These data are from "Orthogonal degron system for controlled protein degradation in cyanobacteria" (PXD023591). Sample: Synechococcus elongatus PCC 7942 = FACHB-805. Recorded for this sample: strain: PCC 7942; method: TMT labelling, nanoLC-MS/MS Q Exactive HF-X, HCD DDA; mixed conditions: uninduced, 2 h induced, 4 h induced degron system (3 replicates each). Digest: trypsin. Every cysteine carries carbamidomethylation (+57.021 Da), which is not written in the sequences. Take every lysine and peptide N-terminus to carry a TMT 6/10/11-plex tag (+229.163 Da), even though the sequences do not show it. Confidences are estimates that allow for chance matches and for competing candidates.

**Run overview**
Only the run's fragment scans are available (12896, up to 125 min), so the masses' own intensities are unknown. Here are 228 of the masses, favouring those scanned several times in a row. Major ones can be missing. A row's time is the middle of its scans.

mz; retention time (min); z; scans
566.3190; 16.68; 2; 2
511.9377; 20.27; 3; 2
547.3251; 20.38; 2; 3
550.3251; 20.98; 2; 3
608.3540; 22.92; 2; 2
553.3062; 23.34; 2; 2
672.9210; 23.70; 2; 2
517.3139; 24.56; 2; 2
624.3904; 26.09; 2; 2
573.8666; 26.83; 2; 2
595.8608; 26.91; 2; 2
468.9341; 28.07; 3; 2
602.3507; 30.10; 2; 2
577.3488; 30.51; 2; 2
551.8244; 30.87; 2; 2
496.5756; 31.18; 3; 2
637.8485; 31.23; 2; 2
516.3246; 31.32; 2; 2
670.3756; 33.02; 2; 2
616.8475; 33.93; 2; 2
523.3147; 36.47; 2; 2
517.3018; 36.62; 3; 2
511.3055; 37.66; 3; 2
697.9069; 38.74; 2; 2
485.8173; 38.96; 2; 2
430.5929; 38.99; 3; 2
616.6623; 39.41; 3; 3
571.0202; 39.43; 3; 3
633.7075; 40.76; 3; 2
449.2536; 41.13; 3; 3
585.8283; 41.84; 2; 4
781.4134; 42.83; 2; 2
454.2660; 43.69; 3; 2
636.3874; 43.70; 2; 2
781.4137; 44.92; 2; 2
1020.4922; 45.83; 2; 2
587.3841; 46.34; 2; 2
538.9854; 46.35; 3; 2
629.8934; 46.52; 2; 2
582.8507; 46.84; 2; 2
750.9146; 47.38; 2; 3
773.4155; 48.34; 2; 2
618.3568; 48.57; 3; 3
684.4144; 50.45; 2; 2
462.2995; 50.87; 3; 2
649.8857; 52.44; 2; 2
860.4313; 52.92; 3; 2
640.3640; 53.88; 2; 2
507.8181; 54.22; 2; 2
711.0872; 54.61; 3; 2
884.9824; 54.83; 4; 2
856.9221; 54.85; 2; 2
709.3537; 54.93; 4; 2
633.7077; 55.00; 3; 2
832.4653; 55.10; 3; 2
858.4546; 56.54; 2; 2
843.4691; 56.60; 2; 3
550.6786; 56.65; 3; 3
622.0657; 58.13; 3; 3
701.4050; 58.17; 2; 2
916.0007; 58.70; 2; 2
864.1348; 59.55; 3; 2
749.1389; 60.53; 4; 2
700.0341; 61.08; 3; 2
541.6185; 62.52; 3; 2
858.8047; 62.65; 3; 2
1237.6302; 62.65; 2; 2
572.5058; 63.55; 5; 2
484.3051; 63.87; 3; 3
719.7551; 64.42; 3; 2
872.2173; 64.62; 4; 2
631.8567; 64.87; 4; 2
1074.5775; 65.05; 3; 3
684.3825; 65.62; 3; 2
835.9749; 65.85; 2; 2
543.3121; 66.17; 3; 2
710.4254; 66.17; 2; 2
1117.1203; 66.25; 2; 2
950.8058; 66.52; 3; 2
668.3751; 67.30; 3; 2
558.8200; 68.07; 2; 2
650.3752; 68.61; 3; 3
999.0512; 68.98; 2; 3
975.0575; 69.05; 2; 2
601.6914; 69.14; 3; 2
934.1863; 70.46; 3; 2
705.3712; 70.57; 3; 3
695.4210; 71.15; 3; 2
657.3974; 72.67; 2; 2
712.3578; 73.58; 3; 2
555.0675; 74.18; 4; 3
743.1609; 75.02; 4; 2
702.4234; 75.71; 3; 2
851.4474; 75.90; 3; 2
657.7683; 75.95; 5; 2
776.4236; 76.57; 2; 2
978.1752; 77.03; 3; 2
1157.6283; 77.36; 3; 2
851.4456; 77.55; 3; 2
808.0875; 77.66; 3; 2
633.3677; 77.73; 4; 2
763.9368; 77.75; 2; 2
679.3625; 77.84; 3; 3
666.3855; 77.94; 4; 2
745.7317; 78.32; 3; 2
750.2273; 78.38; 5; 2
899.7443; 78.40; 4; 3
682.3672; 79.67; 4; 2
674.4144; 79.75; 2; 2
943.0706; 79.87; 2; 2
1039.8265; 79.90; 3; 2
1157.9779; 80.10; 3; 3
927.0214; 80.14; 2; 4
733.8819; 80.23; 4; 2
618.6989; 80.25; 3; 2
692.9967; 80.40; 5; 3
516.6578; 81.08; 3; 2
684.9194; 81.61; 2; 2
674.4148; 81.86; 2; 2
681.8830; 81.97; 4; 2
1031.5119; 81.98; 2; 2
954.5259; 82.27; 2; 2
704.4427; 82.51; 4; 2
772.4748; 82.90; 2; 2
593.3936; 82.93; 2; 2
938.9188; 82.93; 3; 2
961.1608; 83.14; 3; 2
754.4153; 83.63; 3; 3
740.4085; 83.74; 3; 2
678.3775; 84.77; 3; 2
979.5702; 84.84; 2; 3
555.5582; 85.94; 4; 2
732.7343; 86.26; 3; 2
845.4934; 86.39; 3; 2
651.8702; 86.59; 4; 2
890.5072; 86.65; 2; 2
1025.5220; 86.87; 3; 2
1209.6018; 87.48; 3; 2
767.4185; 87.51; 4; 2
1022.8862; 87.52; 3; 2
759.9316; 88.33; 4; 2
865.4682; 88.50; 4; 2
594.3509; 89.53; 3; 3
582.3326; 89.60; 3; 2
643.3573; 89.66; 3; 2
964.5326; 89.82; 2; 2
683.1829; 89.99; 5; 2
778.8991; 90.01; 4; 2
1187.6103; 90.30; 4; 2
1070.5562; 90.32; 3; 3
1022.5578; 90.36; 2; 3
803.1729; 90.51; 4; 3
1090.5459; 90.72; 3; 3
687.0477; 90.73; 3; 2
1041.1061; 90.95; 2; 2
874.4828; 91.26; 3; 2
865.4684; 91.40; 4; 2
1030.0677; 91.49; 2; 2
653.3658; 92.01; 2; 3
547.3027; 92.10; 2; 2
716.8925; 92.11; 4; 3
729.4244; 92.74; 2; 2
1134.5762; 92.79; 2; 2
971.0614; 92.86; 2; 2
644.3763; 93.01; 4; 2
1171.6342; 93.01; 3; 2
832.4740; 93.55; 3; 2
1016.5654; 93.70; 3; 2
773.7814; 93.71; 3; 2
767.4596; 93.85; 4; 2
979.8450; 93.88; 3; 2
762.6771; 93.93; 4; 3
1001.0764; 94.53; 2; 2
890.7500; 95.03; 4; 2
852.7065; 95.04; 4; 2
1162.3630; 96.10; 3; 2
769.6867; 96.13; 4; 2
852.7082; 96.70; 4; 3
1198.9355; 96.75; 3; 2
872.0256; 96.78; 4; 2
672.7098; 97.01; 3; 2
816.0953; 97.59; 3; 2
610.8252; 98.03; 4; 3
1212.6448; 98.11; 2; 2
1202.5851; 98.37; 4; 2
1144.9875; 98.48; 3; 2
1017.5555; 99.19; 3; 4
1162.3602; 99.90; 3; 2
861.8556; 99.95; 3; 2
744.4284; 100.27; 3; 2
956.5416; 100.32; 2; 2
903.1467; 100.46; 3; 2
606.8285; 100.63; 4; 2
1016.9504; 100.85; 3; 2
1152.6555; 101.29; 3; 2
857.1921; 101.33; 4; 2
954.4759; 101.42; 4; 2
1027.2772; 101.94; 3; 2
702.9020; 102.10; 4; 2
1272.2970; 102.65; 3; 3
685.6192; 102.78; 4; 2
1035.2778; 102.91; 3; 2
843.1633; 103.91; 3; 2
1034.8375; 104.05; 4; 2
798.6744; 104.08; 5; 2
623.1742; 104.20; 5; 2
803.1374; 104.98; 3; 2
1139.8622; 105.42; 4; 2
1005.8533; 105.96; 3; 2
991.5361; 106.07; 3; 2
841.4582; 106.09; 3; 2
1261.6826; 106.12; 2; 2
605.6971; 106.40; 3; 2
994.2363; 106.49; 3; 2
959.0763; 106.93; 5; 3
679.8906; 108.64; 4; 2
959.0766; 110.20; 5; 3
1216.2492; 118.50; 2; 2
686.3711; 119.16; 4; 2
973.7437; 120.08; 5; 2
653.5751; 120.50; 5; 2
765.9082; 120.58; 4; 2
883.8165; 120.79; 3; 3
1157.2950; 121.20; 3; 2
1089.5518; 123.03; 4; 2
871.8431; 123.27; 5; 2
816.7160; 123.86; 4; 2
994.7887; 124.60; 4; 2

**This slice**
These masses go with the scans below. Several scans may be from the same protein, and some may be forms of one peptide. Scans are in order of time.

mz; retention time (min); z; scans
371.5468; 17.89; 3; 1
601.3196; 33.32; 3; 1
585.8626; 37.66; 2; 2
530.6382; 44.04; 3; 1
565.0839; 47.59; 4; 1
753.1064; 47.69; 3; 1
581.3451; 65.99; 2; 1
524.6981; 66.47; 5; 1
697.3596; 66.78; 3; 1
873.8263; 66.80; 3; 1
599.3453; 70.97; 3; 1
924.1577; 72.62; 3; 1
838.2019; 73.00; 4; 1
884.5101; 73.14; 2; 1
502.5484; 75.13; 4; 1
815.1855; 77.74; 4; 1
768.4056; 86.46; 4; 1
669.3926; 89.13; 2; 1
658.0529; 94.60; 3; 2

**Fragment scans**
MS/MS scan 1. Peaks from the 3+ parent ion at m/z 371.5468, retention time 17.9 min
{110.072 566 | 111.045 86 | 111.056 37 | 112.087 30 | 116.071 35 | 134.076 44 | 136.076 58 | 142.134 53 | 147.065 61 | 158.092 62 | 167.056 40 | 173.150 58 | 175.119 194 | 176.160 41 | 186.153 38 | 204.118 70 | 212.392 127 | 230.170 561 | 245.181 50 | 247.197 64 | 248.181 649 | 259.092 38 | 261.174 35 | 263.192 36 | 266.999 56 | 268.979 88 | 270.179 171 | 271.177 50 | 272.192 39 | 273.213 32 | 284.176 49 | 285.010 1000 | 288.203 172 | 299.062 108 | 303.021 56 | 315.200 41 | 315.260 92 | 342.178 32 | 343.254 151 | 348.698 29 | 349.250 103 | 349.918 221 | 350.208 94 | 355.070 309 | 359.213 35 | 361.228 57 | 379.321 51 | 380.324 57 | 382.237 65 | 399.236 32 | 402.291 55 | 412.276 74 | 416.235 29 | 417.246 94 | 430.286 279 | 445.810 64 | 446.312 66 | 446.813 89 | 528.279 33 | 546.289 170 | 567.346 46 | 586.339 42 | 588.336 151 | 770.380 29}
Peak annotations: 175.119 is y1 +R, 288.203 is y2 +L, 417.246 is y3 +E, 546.289 is y4 +E, 342.178 is y5^2 +H, 770.380 is y6 +S, 343.254 is b1 +I, 430.286 is b2 +S, 567.346 is b3 +H, 284.176 is b3^2, 348.698 is b4^2 +E, 158.092 is y1-NH3, 271.177 is y2-NH3, 399.236 is y3-H2O, 528.279 is y4-H2O, 412.276 is b2-H2O, 315.260 is a1, 402.291 is a2, 110.072 is immonium H, 112.087 is immonium R-NH3, 230.170 is whole tag
Sequence: ISHEELR
Conf.: 99%
Source protein: Probable phosphoketolase (Synpcc7942_2080, Q31LF9)

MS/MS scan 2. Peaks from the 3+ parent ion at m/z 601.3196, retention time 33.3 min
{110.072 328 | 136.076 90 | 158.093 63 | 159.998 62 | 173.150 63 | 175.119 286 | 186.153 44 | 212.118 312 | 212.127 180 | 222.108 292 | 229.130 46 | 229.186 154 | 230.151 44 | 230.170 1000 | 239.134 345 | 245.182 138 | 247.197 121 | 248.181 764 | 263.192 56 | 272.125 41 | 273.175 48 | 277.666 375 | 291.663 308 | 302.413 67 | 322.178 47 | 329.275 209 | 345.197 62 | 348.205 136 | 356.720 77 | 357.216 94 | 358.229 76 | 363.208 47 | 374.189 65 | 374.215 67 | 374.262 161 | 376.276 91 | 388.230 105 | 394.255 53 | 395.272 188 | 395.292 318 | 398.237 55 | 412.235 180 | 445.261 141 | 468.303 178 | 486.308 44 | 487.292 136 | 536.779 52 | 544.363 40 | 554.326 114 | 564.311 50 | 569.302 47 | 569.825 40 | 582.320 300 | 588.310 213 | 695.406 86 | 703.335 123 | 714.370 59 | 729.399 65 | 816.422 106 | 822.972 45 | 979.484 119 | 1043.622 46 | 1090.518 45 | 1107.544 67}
Peak annotations: 175.119 is y1 +R, 388.230 is y4 +AAA, 588.310 is y6 +AE, 703.335 is y7 +D, 816.422 is y8 +L, 979.484 is y9 +Y, 1107.544 is y10 +Q, 358.229 is b1 +Q, 445.261 is b2 +S, 582.320 is b3 +H, 291.663 is b3^2, 695.406 is b4 +L, 348.205 is b4^2, 412.235 is b5^2 +Q, 158.093 is y1-NH3, 229.130 is y2-NH3, 1090.518 is y10-NH3, 564.311 is b3-H2O, 554.326 is a3, 272.125 is int. AEA, 110.072 is immonium H, 136.076 is immonium Y, 230.170 is whole tag
Sequence: QSHLQYLDAEAAAR
Conf.: 99%
Source protein: Probable phosphoketolase (Synpcc7942_2080, Q31LF9)

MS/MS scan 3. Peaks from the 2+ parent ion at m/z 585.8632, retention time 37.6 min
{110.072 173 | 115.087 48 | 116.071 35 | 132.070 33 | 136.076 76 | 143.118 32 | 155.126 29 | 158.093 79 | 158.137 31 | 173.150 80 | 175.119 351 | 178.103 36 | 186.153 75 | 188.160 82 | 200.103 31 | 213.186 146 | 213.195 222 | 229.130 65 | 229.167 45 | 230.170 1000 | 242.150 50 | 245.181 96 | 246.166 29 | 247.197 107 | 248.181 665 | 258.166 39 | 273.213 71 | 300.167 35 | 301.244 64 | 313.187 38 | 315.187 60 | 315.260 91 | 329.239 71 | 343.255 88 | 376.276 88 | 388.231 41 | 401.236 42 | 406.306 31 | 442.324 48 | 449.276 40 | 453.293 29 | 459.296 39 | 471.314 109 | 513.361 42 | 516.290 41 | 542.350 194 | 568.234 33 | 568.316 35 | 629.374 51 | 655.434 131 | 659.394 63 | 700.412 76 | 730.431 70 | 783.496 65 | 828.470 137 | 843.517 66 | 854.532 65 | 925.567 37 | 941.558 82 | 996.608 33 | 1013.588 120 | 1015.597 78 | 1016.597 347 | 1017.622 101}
Peak annotations: 175.119 is y1 +R, 388.231 is y4 +AAA, 516.290 is y5 +Q, 629.374 is y6 +I, 315.187 is y6^2, 700.412 is y7 +A, 828.470 is y8 +Q, 343.255 is b1 +I, 471.314 is b2 +Q, 542.350 is b3 +A, 655.434 is b4 +I, 783.496 is b5 +Q, 854.532 is b6 +A, 925.567 is b7 +A, 996.608 is b8 +A, 158.093 is y1-NH3, 229.130 is y2-NH3, 300.167 is y3-NH3, 315.260 is a1, 313.187 is int. QAI, 230.170 is whole tag
Sequence: IQAIQAAAR
Conf.: 99%
Source protein: Probable phosphoketolase (Synpcc7942_2080, Q31LF9)

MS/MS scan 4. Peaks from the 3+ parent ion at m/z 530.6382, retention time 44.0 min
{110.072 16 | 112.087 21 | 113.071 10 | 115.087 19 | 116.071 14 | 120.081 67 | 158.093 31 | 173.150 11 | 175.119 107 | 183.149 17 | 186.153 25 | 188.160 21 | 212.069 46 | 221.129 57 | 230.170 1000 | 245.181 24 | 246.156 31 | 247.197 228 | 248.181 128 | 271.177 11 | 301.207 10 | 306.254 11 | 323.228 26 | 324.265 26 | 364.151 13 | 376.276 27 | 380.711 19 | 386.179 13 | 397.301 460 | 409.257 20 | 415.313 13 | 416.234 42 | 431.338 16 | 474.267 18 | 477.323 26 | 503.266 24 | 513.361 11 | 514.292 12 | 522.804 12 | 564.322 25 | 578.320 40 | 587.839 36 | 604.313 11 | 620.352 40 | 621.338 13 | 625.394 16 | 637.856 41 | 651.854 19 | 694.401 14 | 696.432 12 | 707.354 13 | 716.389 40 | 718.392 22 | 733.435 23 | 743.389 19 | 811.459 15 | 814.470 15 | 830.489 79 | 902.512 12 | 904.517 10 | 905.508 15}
Peak annotations: 175.119 is y1 +R, 620.352 is y5, 733.435 is y6 +L, 830.489 is y7 +P, 587.839 is y10^2 +STR, 301.207 is b1 +A, 416.234 is b2 +D, 503.266 is b3 +S, 604.313 is b4 +T, 380.711 is b5^2 +R, 514.292 is b8^2 +PLG, 578.320 is b9^2 +Q, 651.854 is b10^2 +F, 158.093 is y1-NH3, 271.177 is y2-NH3, 743.389 is b5-NH3, 112.087 is immonium R-NH3, 120.081 is immonium F, 230.170 is whole tag
Sequence: ADSTRPLGQFLR
Conf.: 99%
Source protein: Probable phosphoketolase (Synpcc7942_2080, Q31LF9)

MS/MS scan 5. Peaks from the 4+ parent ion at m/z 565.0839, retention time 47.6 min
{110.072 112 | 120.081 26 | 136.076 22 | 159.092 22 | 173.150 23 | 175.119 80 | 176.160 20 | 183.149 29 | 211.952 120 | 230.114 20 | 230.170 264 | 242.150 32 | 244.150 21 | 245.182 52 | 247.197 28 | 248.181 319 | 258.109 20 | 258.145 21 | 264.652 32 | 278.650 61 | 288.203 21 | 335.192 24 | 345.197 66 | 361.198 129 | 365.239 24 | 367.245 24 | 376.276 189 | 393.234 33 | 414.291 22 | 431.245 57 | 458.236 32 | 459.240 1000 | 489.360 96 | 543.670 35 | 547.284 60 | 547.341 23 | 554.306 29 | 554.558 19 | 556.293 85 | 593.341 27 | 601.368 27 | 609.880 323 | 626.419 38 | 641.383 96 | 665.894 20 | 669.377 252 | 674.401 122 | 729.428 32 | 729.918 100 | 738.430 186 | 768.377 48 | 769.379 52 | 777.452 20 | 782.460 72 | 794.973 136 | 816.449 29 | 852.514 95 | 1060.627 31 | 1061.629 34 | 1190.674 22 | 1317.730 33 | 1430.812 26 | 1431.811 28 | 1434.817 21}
Peak annotations: 376.276 is y1 +K, 489.360 is y2 +I, 245.182 is y2^2, 626.419 is y3 +H, 852.514 is y5 +PE, 609.880 is y8^2 +PLR, 674.401 is y9^2 +E, 738.430 is y10^2 +Q, 794.973 is y11^2 +L, 345.197 is b1 +D, 459.240 is b2 +N, 556.293 is b3 +P, 669.377 is b4 +L, 782.460 is b5 +L, 816.449 is b12^2, 601.368 is y8-NH3^2, 665.894 is y9-NH3^2, 729.428 is y10-H2O^2, 729.918 is y10-NH3^2, 431.245 is a2, 641.383 is a4, 230.114 is int. QE-CO, 242.150 is int. LQ, 258.109 is int. QE, 367.245 is int. PLR, 593.341 is int. PLRPE, 110.072 is immonium H, 230.170 is whole tag
Sequence: DNPLLQEPLRPEHIK
Conf.: 99%
Source protein: Probable phosphoketolase (Synpcc7942_2080, Q31LF9)

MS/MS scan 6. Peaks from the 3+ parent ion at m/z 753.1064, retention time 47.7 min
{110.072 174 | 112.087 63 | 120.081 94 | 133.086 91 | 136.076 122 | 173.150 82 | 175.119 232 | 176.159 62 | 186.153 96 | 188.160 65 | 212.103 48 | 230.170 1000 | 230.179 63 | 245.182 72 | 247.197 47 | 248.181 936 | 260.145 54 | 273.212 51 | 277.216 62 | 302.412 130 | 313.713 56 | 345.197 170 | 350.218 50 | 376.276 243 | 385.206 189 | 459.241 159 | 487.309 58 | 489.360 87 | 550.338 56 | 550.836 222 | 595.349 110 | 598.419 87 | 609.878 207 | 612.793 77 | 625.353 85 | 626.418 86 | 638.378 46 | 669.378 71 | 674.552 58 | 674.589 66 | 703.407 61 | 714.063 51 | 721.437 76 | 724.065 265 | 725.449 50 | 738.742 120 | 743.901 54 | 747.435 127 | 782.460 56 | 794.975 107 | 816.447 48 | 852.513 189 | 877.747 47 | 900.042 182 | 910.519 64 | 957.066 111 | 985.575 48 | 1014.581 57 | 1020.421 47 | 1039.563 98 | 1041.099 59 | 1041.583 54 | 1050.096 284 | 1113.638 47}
The same neutral mass as scan 5, in a different charge state and at about the same time. Shared peaks include that scan's b12^2, y1, y2, y2^2, y3, y5, y8^2 and y11^2.
Peak annotations: 376.276 is y1 +K, 489.360 is y2 +I, 245.182 is y2^2, 626.418 is y3 +H, 313.713 is y3^2, 852.513 is y5 +PE, 609.878 is y8^2 +PLR, 794.975 is y11^2 +LQE, 900.042 is y13^2 +PL, 957.066 is y14^2 +N, 638.378 is y14^3, 345.197 is b1 +D, 459.241 is b2 +N, 669.378 is b4 +PL, 782.460 is b5 +L, 910.519 is b6 +Q, 1039.563 is b7 +E, 703.407 is b10^2 +PLR, 816.447 is b12^2 +PE, 747.435 is p-NH3^3, 110.072 is immonium H, 112.087 is immonium R-NH3, 230.170 is whole tag
Sequence: DNPLLQEPLRPEHIK
Conf.: 99%
Source protein: Probable phosphoketolase (Synpcc7942_2080, Q31LF9)

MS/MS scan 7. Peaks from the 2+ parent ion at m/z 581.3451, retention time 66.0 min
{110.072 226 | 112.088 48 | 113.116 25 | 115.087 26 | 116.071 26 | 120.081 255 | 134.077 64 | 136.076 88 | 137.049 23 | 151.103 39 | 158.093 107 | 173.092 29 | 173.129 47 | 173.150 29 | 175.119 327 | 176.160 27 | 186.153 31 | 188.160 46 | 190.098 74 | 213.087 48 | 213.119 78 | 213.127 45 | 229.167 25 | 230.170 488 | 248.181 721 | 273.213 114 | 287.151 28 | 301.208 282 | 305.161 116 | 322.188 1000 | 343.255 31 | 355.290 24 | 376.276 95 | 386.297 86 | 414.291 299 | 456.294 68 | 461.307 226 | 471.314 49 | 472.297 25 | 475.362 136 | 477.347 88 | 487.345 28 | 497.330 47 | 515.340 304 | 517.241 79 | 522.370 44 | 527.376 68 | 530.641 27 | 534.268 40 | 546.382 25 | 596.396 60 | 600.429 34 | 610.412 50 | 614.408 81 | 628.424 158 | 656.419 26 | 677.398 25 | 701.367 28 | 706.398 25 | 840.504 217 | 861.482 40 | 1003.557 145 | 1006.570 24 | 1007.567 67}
Peak annotations: 175.119 is y1 +R, 322.188 is y2 +F, 534.268 is y4 +PD, 861.482 is y7 +LTL, 301.208 is b1 +A, 414.291 is b2 +L, 515.340 is b3 +T, 628.424 is b4 +L, 840.504 is b6 +PD, 158.093 is y1-NH3, 305.161 is y2-NH3, 517.241 is y4-NH3, 497.330 is b3-H2O, 610.412 is b4-H2O, 273.213 is a1, 386.297 is a2, 487.345 is a3, 600.429 is a4, 213.087 is int. PD, 112.088 is immonium R-NH3, 120.081 is immonium F, 230.170 is whole tag
Sequence: ALTLPDFR
Conf.: 99%
Source protein: Probable phosphoketolase (Synpcc7942_2080, Q31LF9)

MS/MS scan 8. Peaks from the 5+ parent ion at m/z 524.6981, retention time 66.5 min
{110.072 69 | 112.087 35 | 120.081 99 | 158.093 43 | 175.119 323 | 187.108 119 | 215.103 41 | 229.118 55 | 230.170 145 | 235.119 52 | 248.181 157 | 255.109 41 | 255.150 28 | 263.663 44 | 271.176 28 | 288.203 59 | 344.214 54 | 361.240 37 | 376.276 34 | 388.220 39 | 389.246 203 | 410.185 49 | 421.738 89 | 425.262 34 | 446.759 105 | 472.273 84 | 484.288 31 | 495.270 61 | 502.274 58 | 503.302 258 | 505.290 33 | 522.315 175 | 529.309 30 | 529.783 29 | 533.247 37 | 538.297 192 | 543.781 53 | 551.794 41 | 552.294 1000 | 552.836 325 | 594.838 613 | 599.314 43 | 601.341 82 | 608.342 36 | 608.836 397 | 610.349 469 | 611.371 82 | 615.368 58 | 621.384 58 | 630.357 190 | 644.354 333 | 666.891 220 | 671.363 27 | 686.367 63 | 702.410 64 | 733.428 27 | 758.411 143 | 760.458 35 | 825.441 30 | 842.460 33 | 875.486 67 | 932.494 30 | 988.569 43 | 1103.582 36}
Peak annotations: 175.119 is y1 +R, 288.203 is y2 +L, 425.262 is y3 +H, 522.315 is y4 +P, 621.384 is y5 +V, 389.246 is y6^2 +R, 446.759 is y7^2 +D, 503.302 is y8^2 +I, 552.836 is y9^2 +V, 610.349 is y10^2 +D, 666.891 is y11^2 +I, 702.410 is y12^2 +A, 344.214 is b1 +N, 472.273 is b2 +Q, 686.367 is b4 +VD, 421.738 is b5^2 +R, 495.270 is b6^2 +F, 1103.582 is b7 +N, 552.294 is b7^2, 608.836 is b8^2 +L, 644.354 is b9^2 +A, 758.411 is b11^2 +ID, 158.093 is y1-NH3, 271.176 is y2-NH3, 505.290 is y4-NH3, 760.458 is y6-NH3, 875.486 is y7-NH3, 988.569 is y8-NH3, 601.341 is y10-H2O^2, 825.441 is b5-NH3, 543.781 is b7-NH3^2, 187.108 is int. VD-CO, 215.103 is int. VD, 229.118 is int. ID, 235.119 is int. PH, 484.288 is int. VIDR, 533.247 is int. DRFN, 110.072 is immonium H, 112.087 is immonium R-NH3, 120.081 is immonium F, 230.170 is whole tag
Sequence: NQVDRFNLAIDVIDRVPHLR
Conf.: 99%
Source protein: Probable phosphoketolase (Synpcc7942_2080, Q31LF9)

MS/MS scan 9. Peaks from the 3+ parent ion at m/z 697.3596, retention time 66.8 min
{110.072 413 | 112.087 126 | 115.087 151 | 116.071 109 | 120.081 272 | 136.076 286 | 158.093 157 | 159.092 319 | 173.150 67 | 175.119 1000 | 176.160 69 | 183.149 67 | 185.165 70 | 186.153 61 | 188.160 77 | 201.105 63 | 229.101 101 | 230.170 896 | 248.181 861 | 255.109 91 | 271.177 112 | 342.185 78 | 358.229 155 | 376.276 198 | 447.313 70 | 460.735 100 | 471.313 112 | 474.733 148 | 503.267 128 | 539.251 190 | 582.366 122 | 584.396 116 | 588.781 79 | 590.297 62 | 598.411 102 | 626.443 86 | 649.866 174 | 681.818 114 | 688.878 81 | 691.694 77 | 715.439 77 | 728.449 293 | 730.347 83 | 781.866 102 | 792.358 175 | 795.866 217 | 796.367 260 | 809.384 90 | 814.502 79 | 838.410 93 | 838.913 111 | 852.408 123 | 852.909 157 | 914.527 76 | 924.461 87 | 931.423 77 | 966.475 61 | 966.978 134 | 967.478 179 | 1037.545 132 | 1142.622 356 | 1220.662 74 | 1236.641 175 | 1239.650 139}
Peak annotations: 175.119 is y1 +R, 728.449 is y6, 914.527 is y7 +W, 1142.622 is y9 +PM, 649.866 is y10^2 +R, 503.267 is b3 +SGE, 590.297 is b4 +S, 792.358 is b6 +SD, 474.733 is b7^2 +R, 588.781 is b9^2 +PM, 681.818 is b10^2 +W, 730.347 is b11^2 +P, 795.866 is b12^2 +M, 852.408 is b13^2 +I, 158.093 is y1-NH3, 271.177 is y2-NH3, 931.423 is b7-NH3, 342.185 is int. PMI, 112.087 is immonium R-NH3, 159.092 is immonium W, 230.170 is whole tag, 796.367 is b12^2+i, 852.909 is b13^2+i
Sequence: SGESSDRPMWPMIVLR
Conf.: 99%
Source protein: Probable phosphoketolase (Synpcc7942_2080, Q31LF9)

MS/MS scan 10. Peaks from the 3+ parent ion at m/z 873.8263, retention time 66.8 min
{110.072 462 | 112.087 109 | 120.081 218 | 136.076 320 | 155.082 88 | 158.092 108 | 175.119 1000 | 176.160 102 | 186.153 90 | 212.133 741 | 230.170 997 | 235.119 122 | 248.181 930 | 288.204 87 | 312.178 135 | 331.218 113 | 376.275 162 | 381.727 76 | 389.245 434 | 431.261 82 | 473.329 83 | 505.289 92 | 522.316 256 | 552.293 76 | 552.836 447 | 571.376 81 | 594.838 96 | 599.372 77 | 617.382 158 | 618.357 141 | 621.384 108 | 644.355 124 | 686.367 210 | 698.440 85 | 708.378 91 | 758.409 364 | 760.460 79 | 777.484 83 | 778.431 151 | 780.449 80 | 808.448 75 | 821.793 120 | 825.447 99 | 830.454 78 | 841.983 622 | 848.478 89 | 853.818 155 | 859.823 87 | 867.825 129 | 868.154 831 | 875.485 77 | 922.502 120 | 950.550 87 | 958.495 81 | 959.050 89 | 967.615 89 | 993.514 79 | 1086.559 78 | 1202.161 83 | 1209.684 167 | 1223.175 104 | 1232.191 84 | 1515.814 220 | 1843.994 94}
The same neutral mass as scan 8, at another charge and at about the same time. The peaks in common include that scan's b9^2, b11^2, y1, y2, y4, y5, y6^2 and y9^2.
Peak annotations: 175.119 is y1 +R, 288.204 is y2 +L, 522.316 is y4 +PH, 621.384 is y5 +V, 777.484 is y6 +R, 389.245 is y6^2, 552.836 is y9^2 +VID, 686.367 is b4, 552.293 is b7^2 +RFN, 644.355 is b9^2 +LA, 1515.814 is b11 +ID, 758.409 is b11^2, 1223.175 is b19^2, 158.092 is y1-NH3, 505.289 is y4-NH3, 760.460 is y6-NH3, 875.485 is y7-NH3, 959.050 is y16-NH3^2, 825.447 is b5-NH3, 1086.559 is b7-NH3, 867.825 is p-H2O^3, 868.154 is p-NH3^3, 235.119 is int. PH, 110.072 is immonium H, 112.087 is immonium R-NH3, 120.081 is immonium F, 230.170 is whole tag
Sequence: NQVDRFNLAIDVIDRVPHLR
Conf.: 90%
Source protein: Probable phosphoketolase (Synpcc7942_2080, Q31LF9)

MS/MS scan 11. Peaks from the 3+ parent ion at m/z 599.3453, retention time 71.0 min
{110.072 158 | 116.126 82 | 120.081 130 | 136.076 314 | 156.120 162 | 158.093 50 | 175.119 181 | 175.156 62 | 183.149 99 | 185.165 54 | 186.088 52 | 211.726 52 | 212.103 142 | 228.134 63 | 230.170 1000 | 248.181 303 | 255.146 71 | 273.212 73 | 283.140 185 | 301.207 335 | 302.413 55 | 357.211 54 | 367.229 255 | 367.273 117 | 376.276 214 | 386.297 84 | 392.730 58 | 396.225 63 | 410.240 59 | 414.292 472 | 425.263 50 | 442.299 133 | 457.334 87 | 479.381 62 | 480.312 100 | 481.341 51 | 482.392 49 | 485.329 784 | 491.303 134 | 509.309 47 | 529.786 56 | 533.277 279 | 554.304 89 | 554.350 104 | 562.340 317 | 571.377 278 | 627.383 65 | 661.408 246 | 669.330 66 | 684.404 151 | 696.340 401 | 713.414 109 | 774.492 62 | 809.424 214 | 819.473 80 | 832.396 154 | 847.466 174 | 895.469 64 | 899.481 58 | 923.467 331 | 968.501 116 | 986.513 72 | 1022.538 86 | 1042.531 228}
Peak annotations: 376.276 is y1 +K, 491.303 is y2 +D, 562.340 is y3 +A, 661.408 is y4 +V, 774.492 is y5 +I, 533.277 is b3 +STD, 696.340 is b4 +Y, 809.424 is b5 +I, 923.467 is b6 +N, 1022.538 is b7 +V, 895.469 is a6, 136.076 is immonium Y, 230.170 is whole tag
Sequence: STDYINVIVADK
Conf.: 99%
Source protein: Probable phosphoketolase (Synpcc7942_2080, Q31LF9)
Likely also present: HIFGYPGGAILPIYDELHR [z=4] - 175.119 is y1, 425.263 is y3, 480.312 is b2, 554.304 is y4, 627.383 is b3, 669.330 is y5, 684.404 is b4, 832.396 is y6, 847.466 is b5, 1042.531 is y8

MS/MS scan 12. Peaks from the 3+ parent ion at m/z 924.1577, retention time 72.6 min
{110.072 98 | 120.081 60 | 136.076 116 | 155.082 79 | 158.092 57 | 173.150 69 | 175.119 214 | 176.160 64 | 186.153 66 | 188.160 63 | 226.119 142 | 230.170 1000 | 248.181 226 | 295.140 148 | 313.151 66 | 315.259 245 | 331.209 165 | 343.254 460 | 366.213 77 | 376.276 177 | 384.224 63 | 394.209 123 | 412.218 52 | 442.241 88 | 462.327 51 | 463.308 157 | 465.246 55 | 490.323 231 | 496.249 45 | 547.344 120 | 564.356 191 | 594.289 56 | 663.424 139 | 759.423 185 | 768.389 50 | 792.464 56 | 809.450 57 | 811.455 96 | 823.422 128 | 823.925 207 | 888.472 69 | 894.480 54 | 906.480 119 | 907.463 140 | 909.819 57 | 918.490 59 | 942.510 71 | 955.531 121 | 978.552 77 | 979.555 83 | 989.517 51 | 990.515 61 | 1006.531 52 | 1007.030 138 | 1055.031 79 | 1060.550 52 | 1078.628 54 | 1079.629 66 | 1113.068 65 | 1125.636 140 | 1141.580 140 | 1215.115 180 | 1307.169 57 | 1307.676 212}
Peak annotations: 376.276 is y1 +K, 463.308 is y2 +S, 564.356 is y3 +T, 663.424 is y4 +V, 792.464 is y5 +E, 955.531 is y6 +Y, 1125.636 is y8 +AV, 1006.531 is y16^2, 343.254 is b1 +L, 490.323 is b2 +F, 547.344 is b3 +G, 759.423 is b5 +PD, 888.472 is b6 +E, 989.517 is b7 +T, 1060.550 is b8 +A, 823.422 is b13^2, 1055.031 is y17-H2O^2, 315.259 is a1, 462.327 is a2, 918.490 is p-NH3^3, 120.081 is immonium F, 136.076 is immonium Y, 230.170 is whole tag, 823.925 is b13^2+i, 990.515 is b7+i
Sequence: LFGPDETASNRLDAVYEVTSK
Conf.: 99%
Source protein: Probable phosphoketolase (Synpcc7942_2080, Q31LF9)

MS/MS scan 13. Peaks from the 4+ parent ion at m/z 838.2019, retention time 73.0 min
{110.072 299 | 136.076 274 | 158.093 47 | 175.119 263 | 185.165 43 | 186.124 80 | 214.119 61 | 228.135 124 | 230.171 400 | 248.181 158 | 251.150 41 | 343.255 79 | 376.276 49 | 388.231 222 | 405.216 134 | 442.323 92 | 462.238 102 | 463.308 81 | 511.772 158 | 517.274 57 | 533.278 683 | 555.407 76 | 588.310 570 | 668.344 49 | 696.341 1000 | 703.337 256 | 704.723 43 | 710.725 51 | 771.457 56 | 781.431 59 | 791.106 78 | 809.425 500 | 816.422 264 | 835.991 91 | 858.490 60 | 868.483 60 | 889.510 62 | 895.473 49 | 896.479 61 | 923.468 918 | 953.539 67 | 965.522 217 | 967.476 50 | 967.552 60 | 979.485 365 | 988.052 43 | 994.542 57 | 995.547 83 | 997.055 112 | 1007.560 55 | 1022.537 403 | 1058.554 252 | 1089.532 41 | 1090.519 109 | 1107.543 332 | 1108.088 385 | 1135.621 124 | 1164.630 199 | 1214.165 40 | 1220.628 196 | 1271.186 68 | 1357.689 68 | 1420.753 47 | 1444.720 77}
Relative to scan 2, this peptide measures about 1547.84 Da heavier. Recurring here: scan 2's y1, y4, y6, y7, y8, y9 and y10.
Peak annotations: 175.119 is y1 +R, 388.231 is y4 +AAA, 517.274 is y5 +E, 588.310 is y6 +A, 703.337 is y7 +D, 816.422 is y8 +L, 979.485 is y9 +Y, 1107.543 is y10 +Q, 1220.628 is y11 +L, 1357.689 is y12 +H, 1444.720 is y13 +S, 965.522 is y15^2 +KQ, 1058.554 is y17^2 +AD, 1108.088 is y18^2 +V, 1164.630 is y19^2 +I, 1214.165 is y20^2 +V, 1271.186 is y21^2 +N, 533.278 is b3 +STD, 696.341 is b4 +Y, 809.425 is b5 +I, 923.468 is b6 +N, 1022.537 is b7 +V, 1135.621 is b8 +I, 1420.753 is b11 +VAD, 889.510 is b12^2 +K, 953.539 is b13^2 +Q, 997.055 is b14^2 +S, 710.725 is b15^3 +H, 791.106 is b17^3 +LQ, 158.093 is y1-NH3, 1089.532 is y10-H2O, 1090.519 is y10-NH3, 988.052 is b14-H2O^2, 668.344 is a4, 781.431 is a5, 895.473 is a6, 994.542 is a7, 186.124 is int. NV-CO, 214.119 is int. NV, 228.135 is int. IN, 251.150 is int. HL, 405.216 is int. LQY, 110.072 is immonium H, 136.076 is immonium Y, 230.171 is whole tag
Sequence: STDYINVIVADKQSHLQYLDAEAAAR
Conf.: 99%
Source protein: Probable phosphoketolase (Synpcc7942_2080, Q31LF9)

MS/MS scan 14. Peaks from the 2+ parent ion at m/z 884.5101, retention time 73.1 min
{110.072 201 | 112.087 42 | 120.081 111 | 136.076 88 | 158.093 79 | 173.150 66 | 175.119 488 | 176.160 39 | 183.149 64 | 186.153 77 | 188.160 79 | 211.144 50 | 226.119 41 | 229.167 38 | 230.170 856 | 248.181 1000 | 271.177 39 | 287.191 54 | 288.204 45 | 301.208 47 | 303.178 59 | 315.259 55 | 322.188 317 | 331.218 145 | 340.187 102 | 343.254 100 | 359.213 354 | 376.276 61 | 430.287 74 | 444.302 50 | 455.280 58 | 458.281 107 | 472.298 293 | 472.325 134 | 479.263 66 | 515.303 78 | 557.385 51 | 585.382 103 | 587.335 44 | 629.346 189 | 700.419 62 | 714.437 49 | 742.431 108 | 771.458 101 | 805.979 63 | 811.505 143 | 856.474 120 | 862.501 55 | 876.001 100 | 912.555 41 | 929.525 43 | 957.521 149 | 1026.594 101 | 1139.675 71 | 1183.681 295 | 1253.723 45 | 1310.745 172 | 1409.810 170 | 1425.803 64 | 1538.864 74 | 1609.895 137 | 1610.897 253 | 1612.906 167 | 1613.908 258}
Peak annotations: 175.119 is y1 +R, 288.204 is y2 +I, 472.325 is y4 +LA, 811.505 is y7 +PLE, 912.555 is y8 +T, 1026.594 is y9 +N, 1139.675 is y10 +I, 1253.723 is y11 +N, 1310.745 is y12 +G, 359.213 is b1 +E, 458.281 is b2 +V, 515.303 is b3 +G, 629.346 is b4 +N, 742.431 is b5 +I, 856.474 is b6 +N, 957.521 is b7 +T, 158.093 is y1-NH3, 271.177 is y2-NH3, 331.218 is a1, 430.287 is a2, 714.437 is a5, 929.525 is a7, 876.001 is p-NH3^2, 340.187 is int. PLE, 112.087 is immonium R-NH3, 230.170 is whole tag
Sequence: EVGNINTPLELAIR
Conf.: 99%
Source protein: Probable phosphoketolase (Synpcc7942_2080, Q31LF9)

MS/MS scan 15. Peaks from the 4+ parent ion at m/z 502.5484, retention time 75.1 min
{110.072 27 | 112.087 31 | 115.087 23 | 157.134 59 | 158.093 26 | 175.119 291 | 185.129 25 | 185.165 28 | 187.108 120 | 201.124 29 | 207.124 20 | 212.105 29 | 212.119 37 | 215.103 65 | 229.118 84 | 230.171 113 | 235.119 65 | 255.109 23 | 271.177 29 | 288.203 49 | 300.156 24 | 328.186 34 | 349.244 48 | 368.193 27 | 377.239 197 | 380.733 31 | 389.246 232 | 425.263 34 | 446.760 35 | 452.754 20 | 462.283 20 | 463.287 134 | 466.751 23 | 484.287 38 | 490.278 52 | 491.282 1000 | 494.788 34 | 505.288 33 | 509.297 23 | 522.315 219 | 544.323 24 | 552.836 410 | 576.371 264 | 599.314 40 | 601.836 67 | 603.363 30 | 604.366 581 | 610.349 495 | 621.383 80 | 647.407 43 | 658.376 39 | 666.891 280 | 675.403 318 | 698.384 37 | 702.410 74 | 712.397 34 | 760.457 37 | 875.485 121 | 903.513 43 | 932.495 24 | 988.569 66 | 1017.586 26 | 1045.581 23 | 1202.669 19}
Compared with scan 8, this peptide measures about 612.29 Da lighter. Shared peaks include that scan's y4, y5, y6^2, y7^2, y9^2, y10^2, y11^2 and y12^2. Moved by the same mass: that scan's b7 to 491.282 (b2 here).
Peak annotations: 175.119 is y1 +R, 288.203 is y2 +L, 425.263 is y3 +H, 522.315 is y4 +P, 621.383 is y5 +V, 389.246 is y6^2 +R, 446.760 is y7^2 +D, 552.836 is y9^2 +VI, 610.349 is y10^2 +D, 666.891 is y11^2 +I, 702.410 is y12^2 +A, 544.323 is y14^3 +NL, 377.239 is b1 +F, 491.282 is b2 +N, 604.366 is b3 +L, 675.403 is b4 +A, 903.513 is b6 +ID, 158.093 is y1-NH3, 271.177 is y2-NH3, 505.288 is y4-NH3, 760.457 is y6-NH3, 380.733 is y6-NH3^2, 875.485 is y7-NH3, 988.569 is y8-NH3, 494.788 is y8-NH3^2, 1202.669 is y10-NH3, 601.836 is y10-NH3^2, 658.376 is b4-NH3, 349.244 is a1, 463.287 is a2, 576.371 is a3, 647.407 is a4, 157.134 is int. LA-CO, 185.129 is int. LA, 187.108 is int. DV-CO, 201.124 is int. ID-CO, 207.124 is int. PH-CO, 215.103 is int. DV, 229.118 is int. ID, 235.119 is int. PH, 300.156 is int. AID, 328.186 is int. IDV, 484.287 is int. VIDR, 110.072 is immonium H, 112.087 is immonium R-NH3, 230.171 is whole tag
Sequence: FNLAIDVIDRVPHLR
Conf.: 99%
Source protein: Probable phosphoketolase (Synpcc7942_2080, Q31LF9)

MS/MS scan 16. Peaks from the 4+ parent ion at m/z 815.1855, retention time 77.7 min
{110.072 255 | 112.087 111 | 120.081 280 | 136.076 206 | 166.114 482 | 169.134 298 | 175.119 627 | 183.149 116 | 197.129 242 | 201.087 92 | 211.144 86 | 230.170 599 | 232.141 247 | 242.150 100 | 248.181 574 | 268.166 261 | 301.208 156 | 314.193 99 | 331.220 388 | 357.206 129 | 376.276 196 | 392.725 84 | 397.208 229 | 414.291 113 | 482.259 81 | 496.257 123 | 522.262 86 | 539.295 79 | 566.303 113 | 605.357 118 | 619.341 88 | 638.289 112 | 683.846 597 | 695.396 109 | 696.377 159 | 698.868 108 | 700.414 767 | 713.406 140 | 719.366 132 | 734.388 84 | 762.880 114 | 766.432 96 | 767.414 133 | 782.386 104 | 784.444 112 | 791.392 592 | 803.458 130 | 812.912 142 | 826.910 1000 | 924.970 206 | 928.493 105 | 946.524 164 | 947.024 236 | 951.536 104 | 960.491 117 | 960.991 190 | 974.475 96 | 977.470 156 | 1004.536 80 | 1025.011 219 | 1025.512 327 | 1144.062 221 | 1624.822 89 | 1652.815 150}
Peak annotations: 175.119 is y1 +R, 331.220 is y2 +R, 166.114 is y2^2, 713.406 is y6, 357.206 is y6^2, 784.444 is y7 +A, 392.725 is y7^2, 605.357 is y11^2, 803.458 is y15^2, 946.524 is y19^2, 496.257 is b6^2, 683.846 is b9^2 +LFD, 719.366 is b10^2 +A, 762.880 is b11^2 +S, 791.392 is b12^2 +G, 1652.815 is b13 +A, 826.910 is b13^2, 924.970 is b15^2 +PV, 960.491 is b16^2 +A, 1025.011 is b17^2 +E, 314.193 is y2-NH3, 695.396 is y6-H2O, 696.377 is y6-NH3, 766.432 is y7-H2O, 767.414 is y7-NH3, 951.536 is y9-NH3, 619.341 is b3-NH3, 974.475 is b6-NH3, 782.386 is b12-H2O^2, 1624.822 is a13, 169.134 is int. PV-CO, 183.149 is int. PI-CO, 197.129 is int. PV, 201.087 is int. AE, 211.144 is int. PI, 242.150 is int. LQ, 268.166 is int. APV, 397.208 is int. PVAE, 539.295 is int. PIGDR, 112.087 is immonium R-NH3, 120.081 is immonium F, 136.076 is immonium Y, 230.170 is whole tag, 947.024 is y19^2+i, 960.991 is b16^2+i, 1025.512 is b17^2+i
Sequence: SYRPEELFDASGAPVAELQAIAPIGDRR
Conf.: 90%
Source protein: Probable phosphoketolase (Synpcc7942_2080, Q31LF9)

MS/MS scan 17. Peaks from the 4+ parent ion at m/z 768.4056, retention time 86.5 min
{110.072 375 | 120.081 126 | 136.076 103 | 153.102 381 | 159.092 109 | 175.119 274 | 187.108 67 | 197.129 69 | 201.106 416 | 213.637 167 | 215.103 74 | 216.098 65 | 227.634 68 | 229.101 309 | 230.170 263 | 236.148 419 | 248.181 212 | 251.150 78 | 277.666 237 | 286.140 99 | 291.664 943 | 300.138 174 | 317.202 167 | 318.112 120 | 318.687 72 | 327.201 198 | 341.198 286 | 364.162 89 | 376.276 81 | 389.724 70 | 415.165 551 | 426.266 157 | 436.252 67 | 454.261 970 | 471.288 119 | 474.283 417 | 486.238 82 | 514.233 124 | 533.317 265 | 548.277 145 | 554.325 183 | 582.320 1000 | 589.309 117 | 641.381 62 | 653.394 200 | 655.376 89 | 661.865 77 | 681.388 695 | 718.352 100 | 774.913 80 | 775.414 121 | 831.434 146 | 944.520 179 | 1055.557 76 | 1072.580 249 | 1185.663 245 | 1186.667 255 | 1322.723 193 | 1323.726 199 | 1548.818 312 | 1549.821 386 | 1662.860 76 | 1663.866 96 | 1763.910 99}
Peak annotations: 175.119 is y1 +R, 474.283 is y3 +WL, 589.309 is y4 +D, 718.352 is y5 +E, 831.434 is y6 +L, 944.520 is y7 +L, 1072.580 is y8 +Q, 1185.663 is y9 +L, 1322.723 is y10 +H, 661.865 is y10^2, 1548.818 is y12 +PE, 774.913 is y12^2, 1662.860 is y13 +N, 1763.910 is y14 +T, 317.202 is b1 +S, 454.261 is b2 +H, 227.634 is b2^2, 582.320 is b3 +Q, 291.664 is b3^2, 681.388 is b4 +V, 341.198 is b4^2, 389.724 is b5^2 +P, 548.277 is b8^2 +MAD, 1055.557 is y8-NH3, 436.252 is b2-H2O, 426.266 is a2, 554.325 is a3, 653.394 is a4, 187.108 is int. DV-CO, 197.129 is int. VP, 201.106 is int. PM-CO, 215.103 is int. DV, 216.098 is int. TN, 229.101 is int. PM, 251.150 is int. HL, 286.140 is int. ADV, 300.138 is int. PMA, 318.112 is int. MAD, 364.162 is int. PEH, 415.165 is int. PMAD, 514.233 is int. PMADV, 110.072 is immonium H, 159.092 is immonium W, 230.170 is whole tag, 775.414 is y12^2+i, 1186.667 is y9+i, 1323.726 is y10+i, 1549.821 is y12+i, 1663.866 is y13+i
Sequence: SHQVPMADVLTNPEHLQLLEDWLR
Conf.: 99%
Source protein: Probable phosphoketolase (Synpcc7942_2080, Q31LF9)

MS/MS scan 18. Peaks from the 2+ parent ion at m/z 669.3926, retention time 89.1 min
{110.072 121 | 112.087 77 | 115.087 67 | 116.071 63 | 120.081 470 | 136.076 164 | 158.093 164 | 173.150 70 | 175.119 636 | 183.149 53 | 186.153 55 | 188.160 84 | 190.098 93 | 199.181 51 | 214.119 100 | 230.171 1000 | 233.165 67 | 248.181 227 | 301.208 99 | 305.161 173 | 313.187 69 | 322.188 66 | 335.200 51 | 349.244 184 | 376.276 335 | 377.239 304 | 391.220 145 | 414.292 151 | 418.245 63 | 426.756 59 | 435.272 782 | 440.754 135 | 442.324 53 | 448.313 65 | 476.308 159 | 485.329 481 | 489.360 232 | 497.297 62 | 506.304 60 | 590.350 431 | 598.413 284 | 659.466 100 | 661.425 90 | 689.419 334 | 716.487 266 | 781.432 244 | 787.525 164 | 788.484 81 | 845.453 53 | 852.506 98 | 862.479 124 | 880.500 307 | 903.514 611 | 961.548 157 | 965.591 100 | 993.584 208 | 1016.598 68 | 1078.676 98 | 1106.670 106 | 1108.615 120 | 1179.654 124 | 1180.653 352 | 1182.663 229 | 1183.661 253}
Peak annotations: 175.119 is y1 +R, 322.188 is y2 +F, 435.272 is y3 +L, 862.479 is y7, 961.548 is y8 +V, 377.239 is b1 +F, 476.308 is b2 +V, 590.350 is b3 +N, 689.419 is b4 +V, 788.484 is b5 +V, 903.514 is b6 +D, 1016.598 is b7 +L, 158.093 is y1-NH3, 305.161 is y2-NH3, 418.245 is y3-NH3, 845.453 is y7-NH3, 349.244 is a1, 448.313 is a2, 661.425 is a4, 214.119 is int. VN, 313.187 is int. VNV, 112.087 is immonium R-NH3, 120.081 is immonium F, 230.171 is whole tag
Sequence: FVNVVDLFR
Conf.: 99%
Source protein: Probable phosphoketolase (Synpcc7942_2080, Q31LF9)

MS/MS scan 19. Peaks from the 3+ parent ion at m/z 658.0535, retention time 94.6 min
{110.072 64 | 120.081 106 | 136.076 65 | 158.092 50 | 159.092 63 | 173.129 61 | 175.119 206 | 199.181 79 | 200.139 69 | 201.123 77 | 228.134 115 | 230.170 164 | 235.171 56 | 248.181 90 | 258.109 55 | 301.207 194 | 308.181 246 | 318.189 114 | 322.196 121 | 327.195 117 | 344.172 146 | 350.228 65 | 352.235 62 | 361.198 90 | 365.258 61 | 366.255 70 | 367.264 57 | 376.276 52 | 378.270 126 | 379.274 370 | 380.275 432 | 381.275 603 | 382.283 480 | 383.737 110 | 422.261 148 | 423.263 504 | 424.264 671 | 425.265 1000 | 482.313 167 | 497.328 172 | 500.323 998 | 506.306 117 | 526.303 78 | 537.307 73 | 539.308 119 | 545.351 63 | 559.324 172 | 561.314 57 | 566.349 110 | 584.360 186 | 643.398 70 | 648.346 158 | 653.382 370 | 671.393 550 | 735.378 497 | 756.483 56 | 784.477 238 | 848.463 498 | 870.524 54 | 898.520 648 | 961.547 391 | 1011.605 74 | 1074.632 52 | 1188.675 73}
Peak annotations: 175.119 is y1 +R, 361.198 is y2 +W, 561.314 is y4 +TV, 648.346 is y5 +S, 735.378 is y6 +S, 848.463 is y7 +L, 961.547 is y8 +L, 1074.632 is y9 +I, 1188.675 is y10 +N, 301.207 is b1 +A, 497.328 is b3 +PV, 584.360 is b4 +S, 671.393 is b5 +S, 784.477 is b6 +L, 898.520 is b7 +N, 1011.605 is b8 +I, 158.092 is y1-NH3, 344.172 is y2-NH3, 566.349 is b4-H2O, 653.382 is b5-H2O, 643.398 is a5, 756.483 is a6, 870.524 is a7, 159.092 is immonium W, 230.170 is whole tag
Sequence: APVSSLNILLSSTVWR
Conf.: 99%
Source protein: Probable phosphoketolase (Synpcc7942_2080, Q31LF9)

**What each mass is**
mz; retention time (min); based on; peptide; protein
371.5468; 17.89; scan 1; ISHEELR; Synpcc7942_2080
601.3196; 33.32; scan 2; QSHLQYLDAEAAAR; Synpcc7942_2080
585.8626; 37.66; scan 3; IQAIQAAAR; Synpcc7942_2080
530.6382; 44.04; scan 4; ADSTRPLGQFLR; Synpcc7942_2080
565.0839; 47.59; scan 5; DNPLLQEPLRPEHIK; Synpcc7942_2080
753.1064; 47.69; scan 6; DNPLLQEPLRPEHIK; Synpcc7942_2080
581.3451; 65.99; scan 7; ALTLPDFR; Synpcc7942_2080
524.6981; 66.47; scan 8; NQVDRFNLAIDVIDRVPHLR; Synpcc7942_2080
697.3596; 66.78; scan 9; SGESSDRPMWPMIVLR; Synpcc7942_2080
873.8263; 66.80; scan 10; NQVDRFNLAIDVIDRVPHLR; Synpcc7942_2080
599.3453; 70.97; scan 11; STDYINVIVADK; Synpcc7942_2080
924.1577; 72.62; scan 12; LFGPDETASNRLDAVYEVTSK; Synpcc7942_2080
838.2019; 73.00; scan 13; STDYINVIVADKQSHLQYLDAEAAAR; Synpcc7942_2080
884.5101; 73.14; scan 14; EVGNINTPLELAIR; Synpcc7942_2080
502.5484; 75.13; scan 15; FNLAIDVIDRVPHLR; Synpcc7942_2080
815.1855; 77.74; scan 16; SYRPEELFDASGAPVAELQAIAPIGDRR; Synpcc7942_2080
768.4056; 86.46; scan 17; SHQVPMADVLTNPEHLQLLEDWLR; Synpcc7942_2080
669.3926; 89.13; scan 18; FVNVVDLFR; Synpcc7942_2080
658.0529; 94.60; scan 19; APVSSLNILLSSTVWR; Synpcc7942_2080

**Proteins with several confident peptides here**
- Scans 1, 2, 3, 4, 5, 6, 7, 8, 9, 10, 11, 12, 13, 14, 15, 16, 17, 18 and 19: 17 peptides of Probable phosphoketolase (Synpcc7942_2080, Q31LF9). These scans cover residues 40-54, 224-230, 266-290, 312-363, 378-385, 399-410, 422-442, 521-536, 582-607, 660-668 and 725-758 of its 796 residues.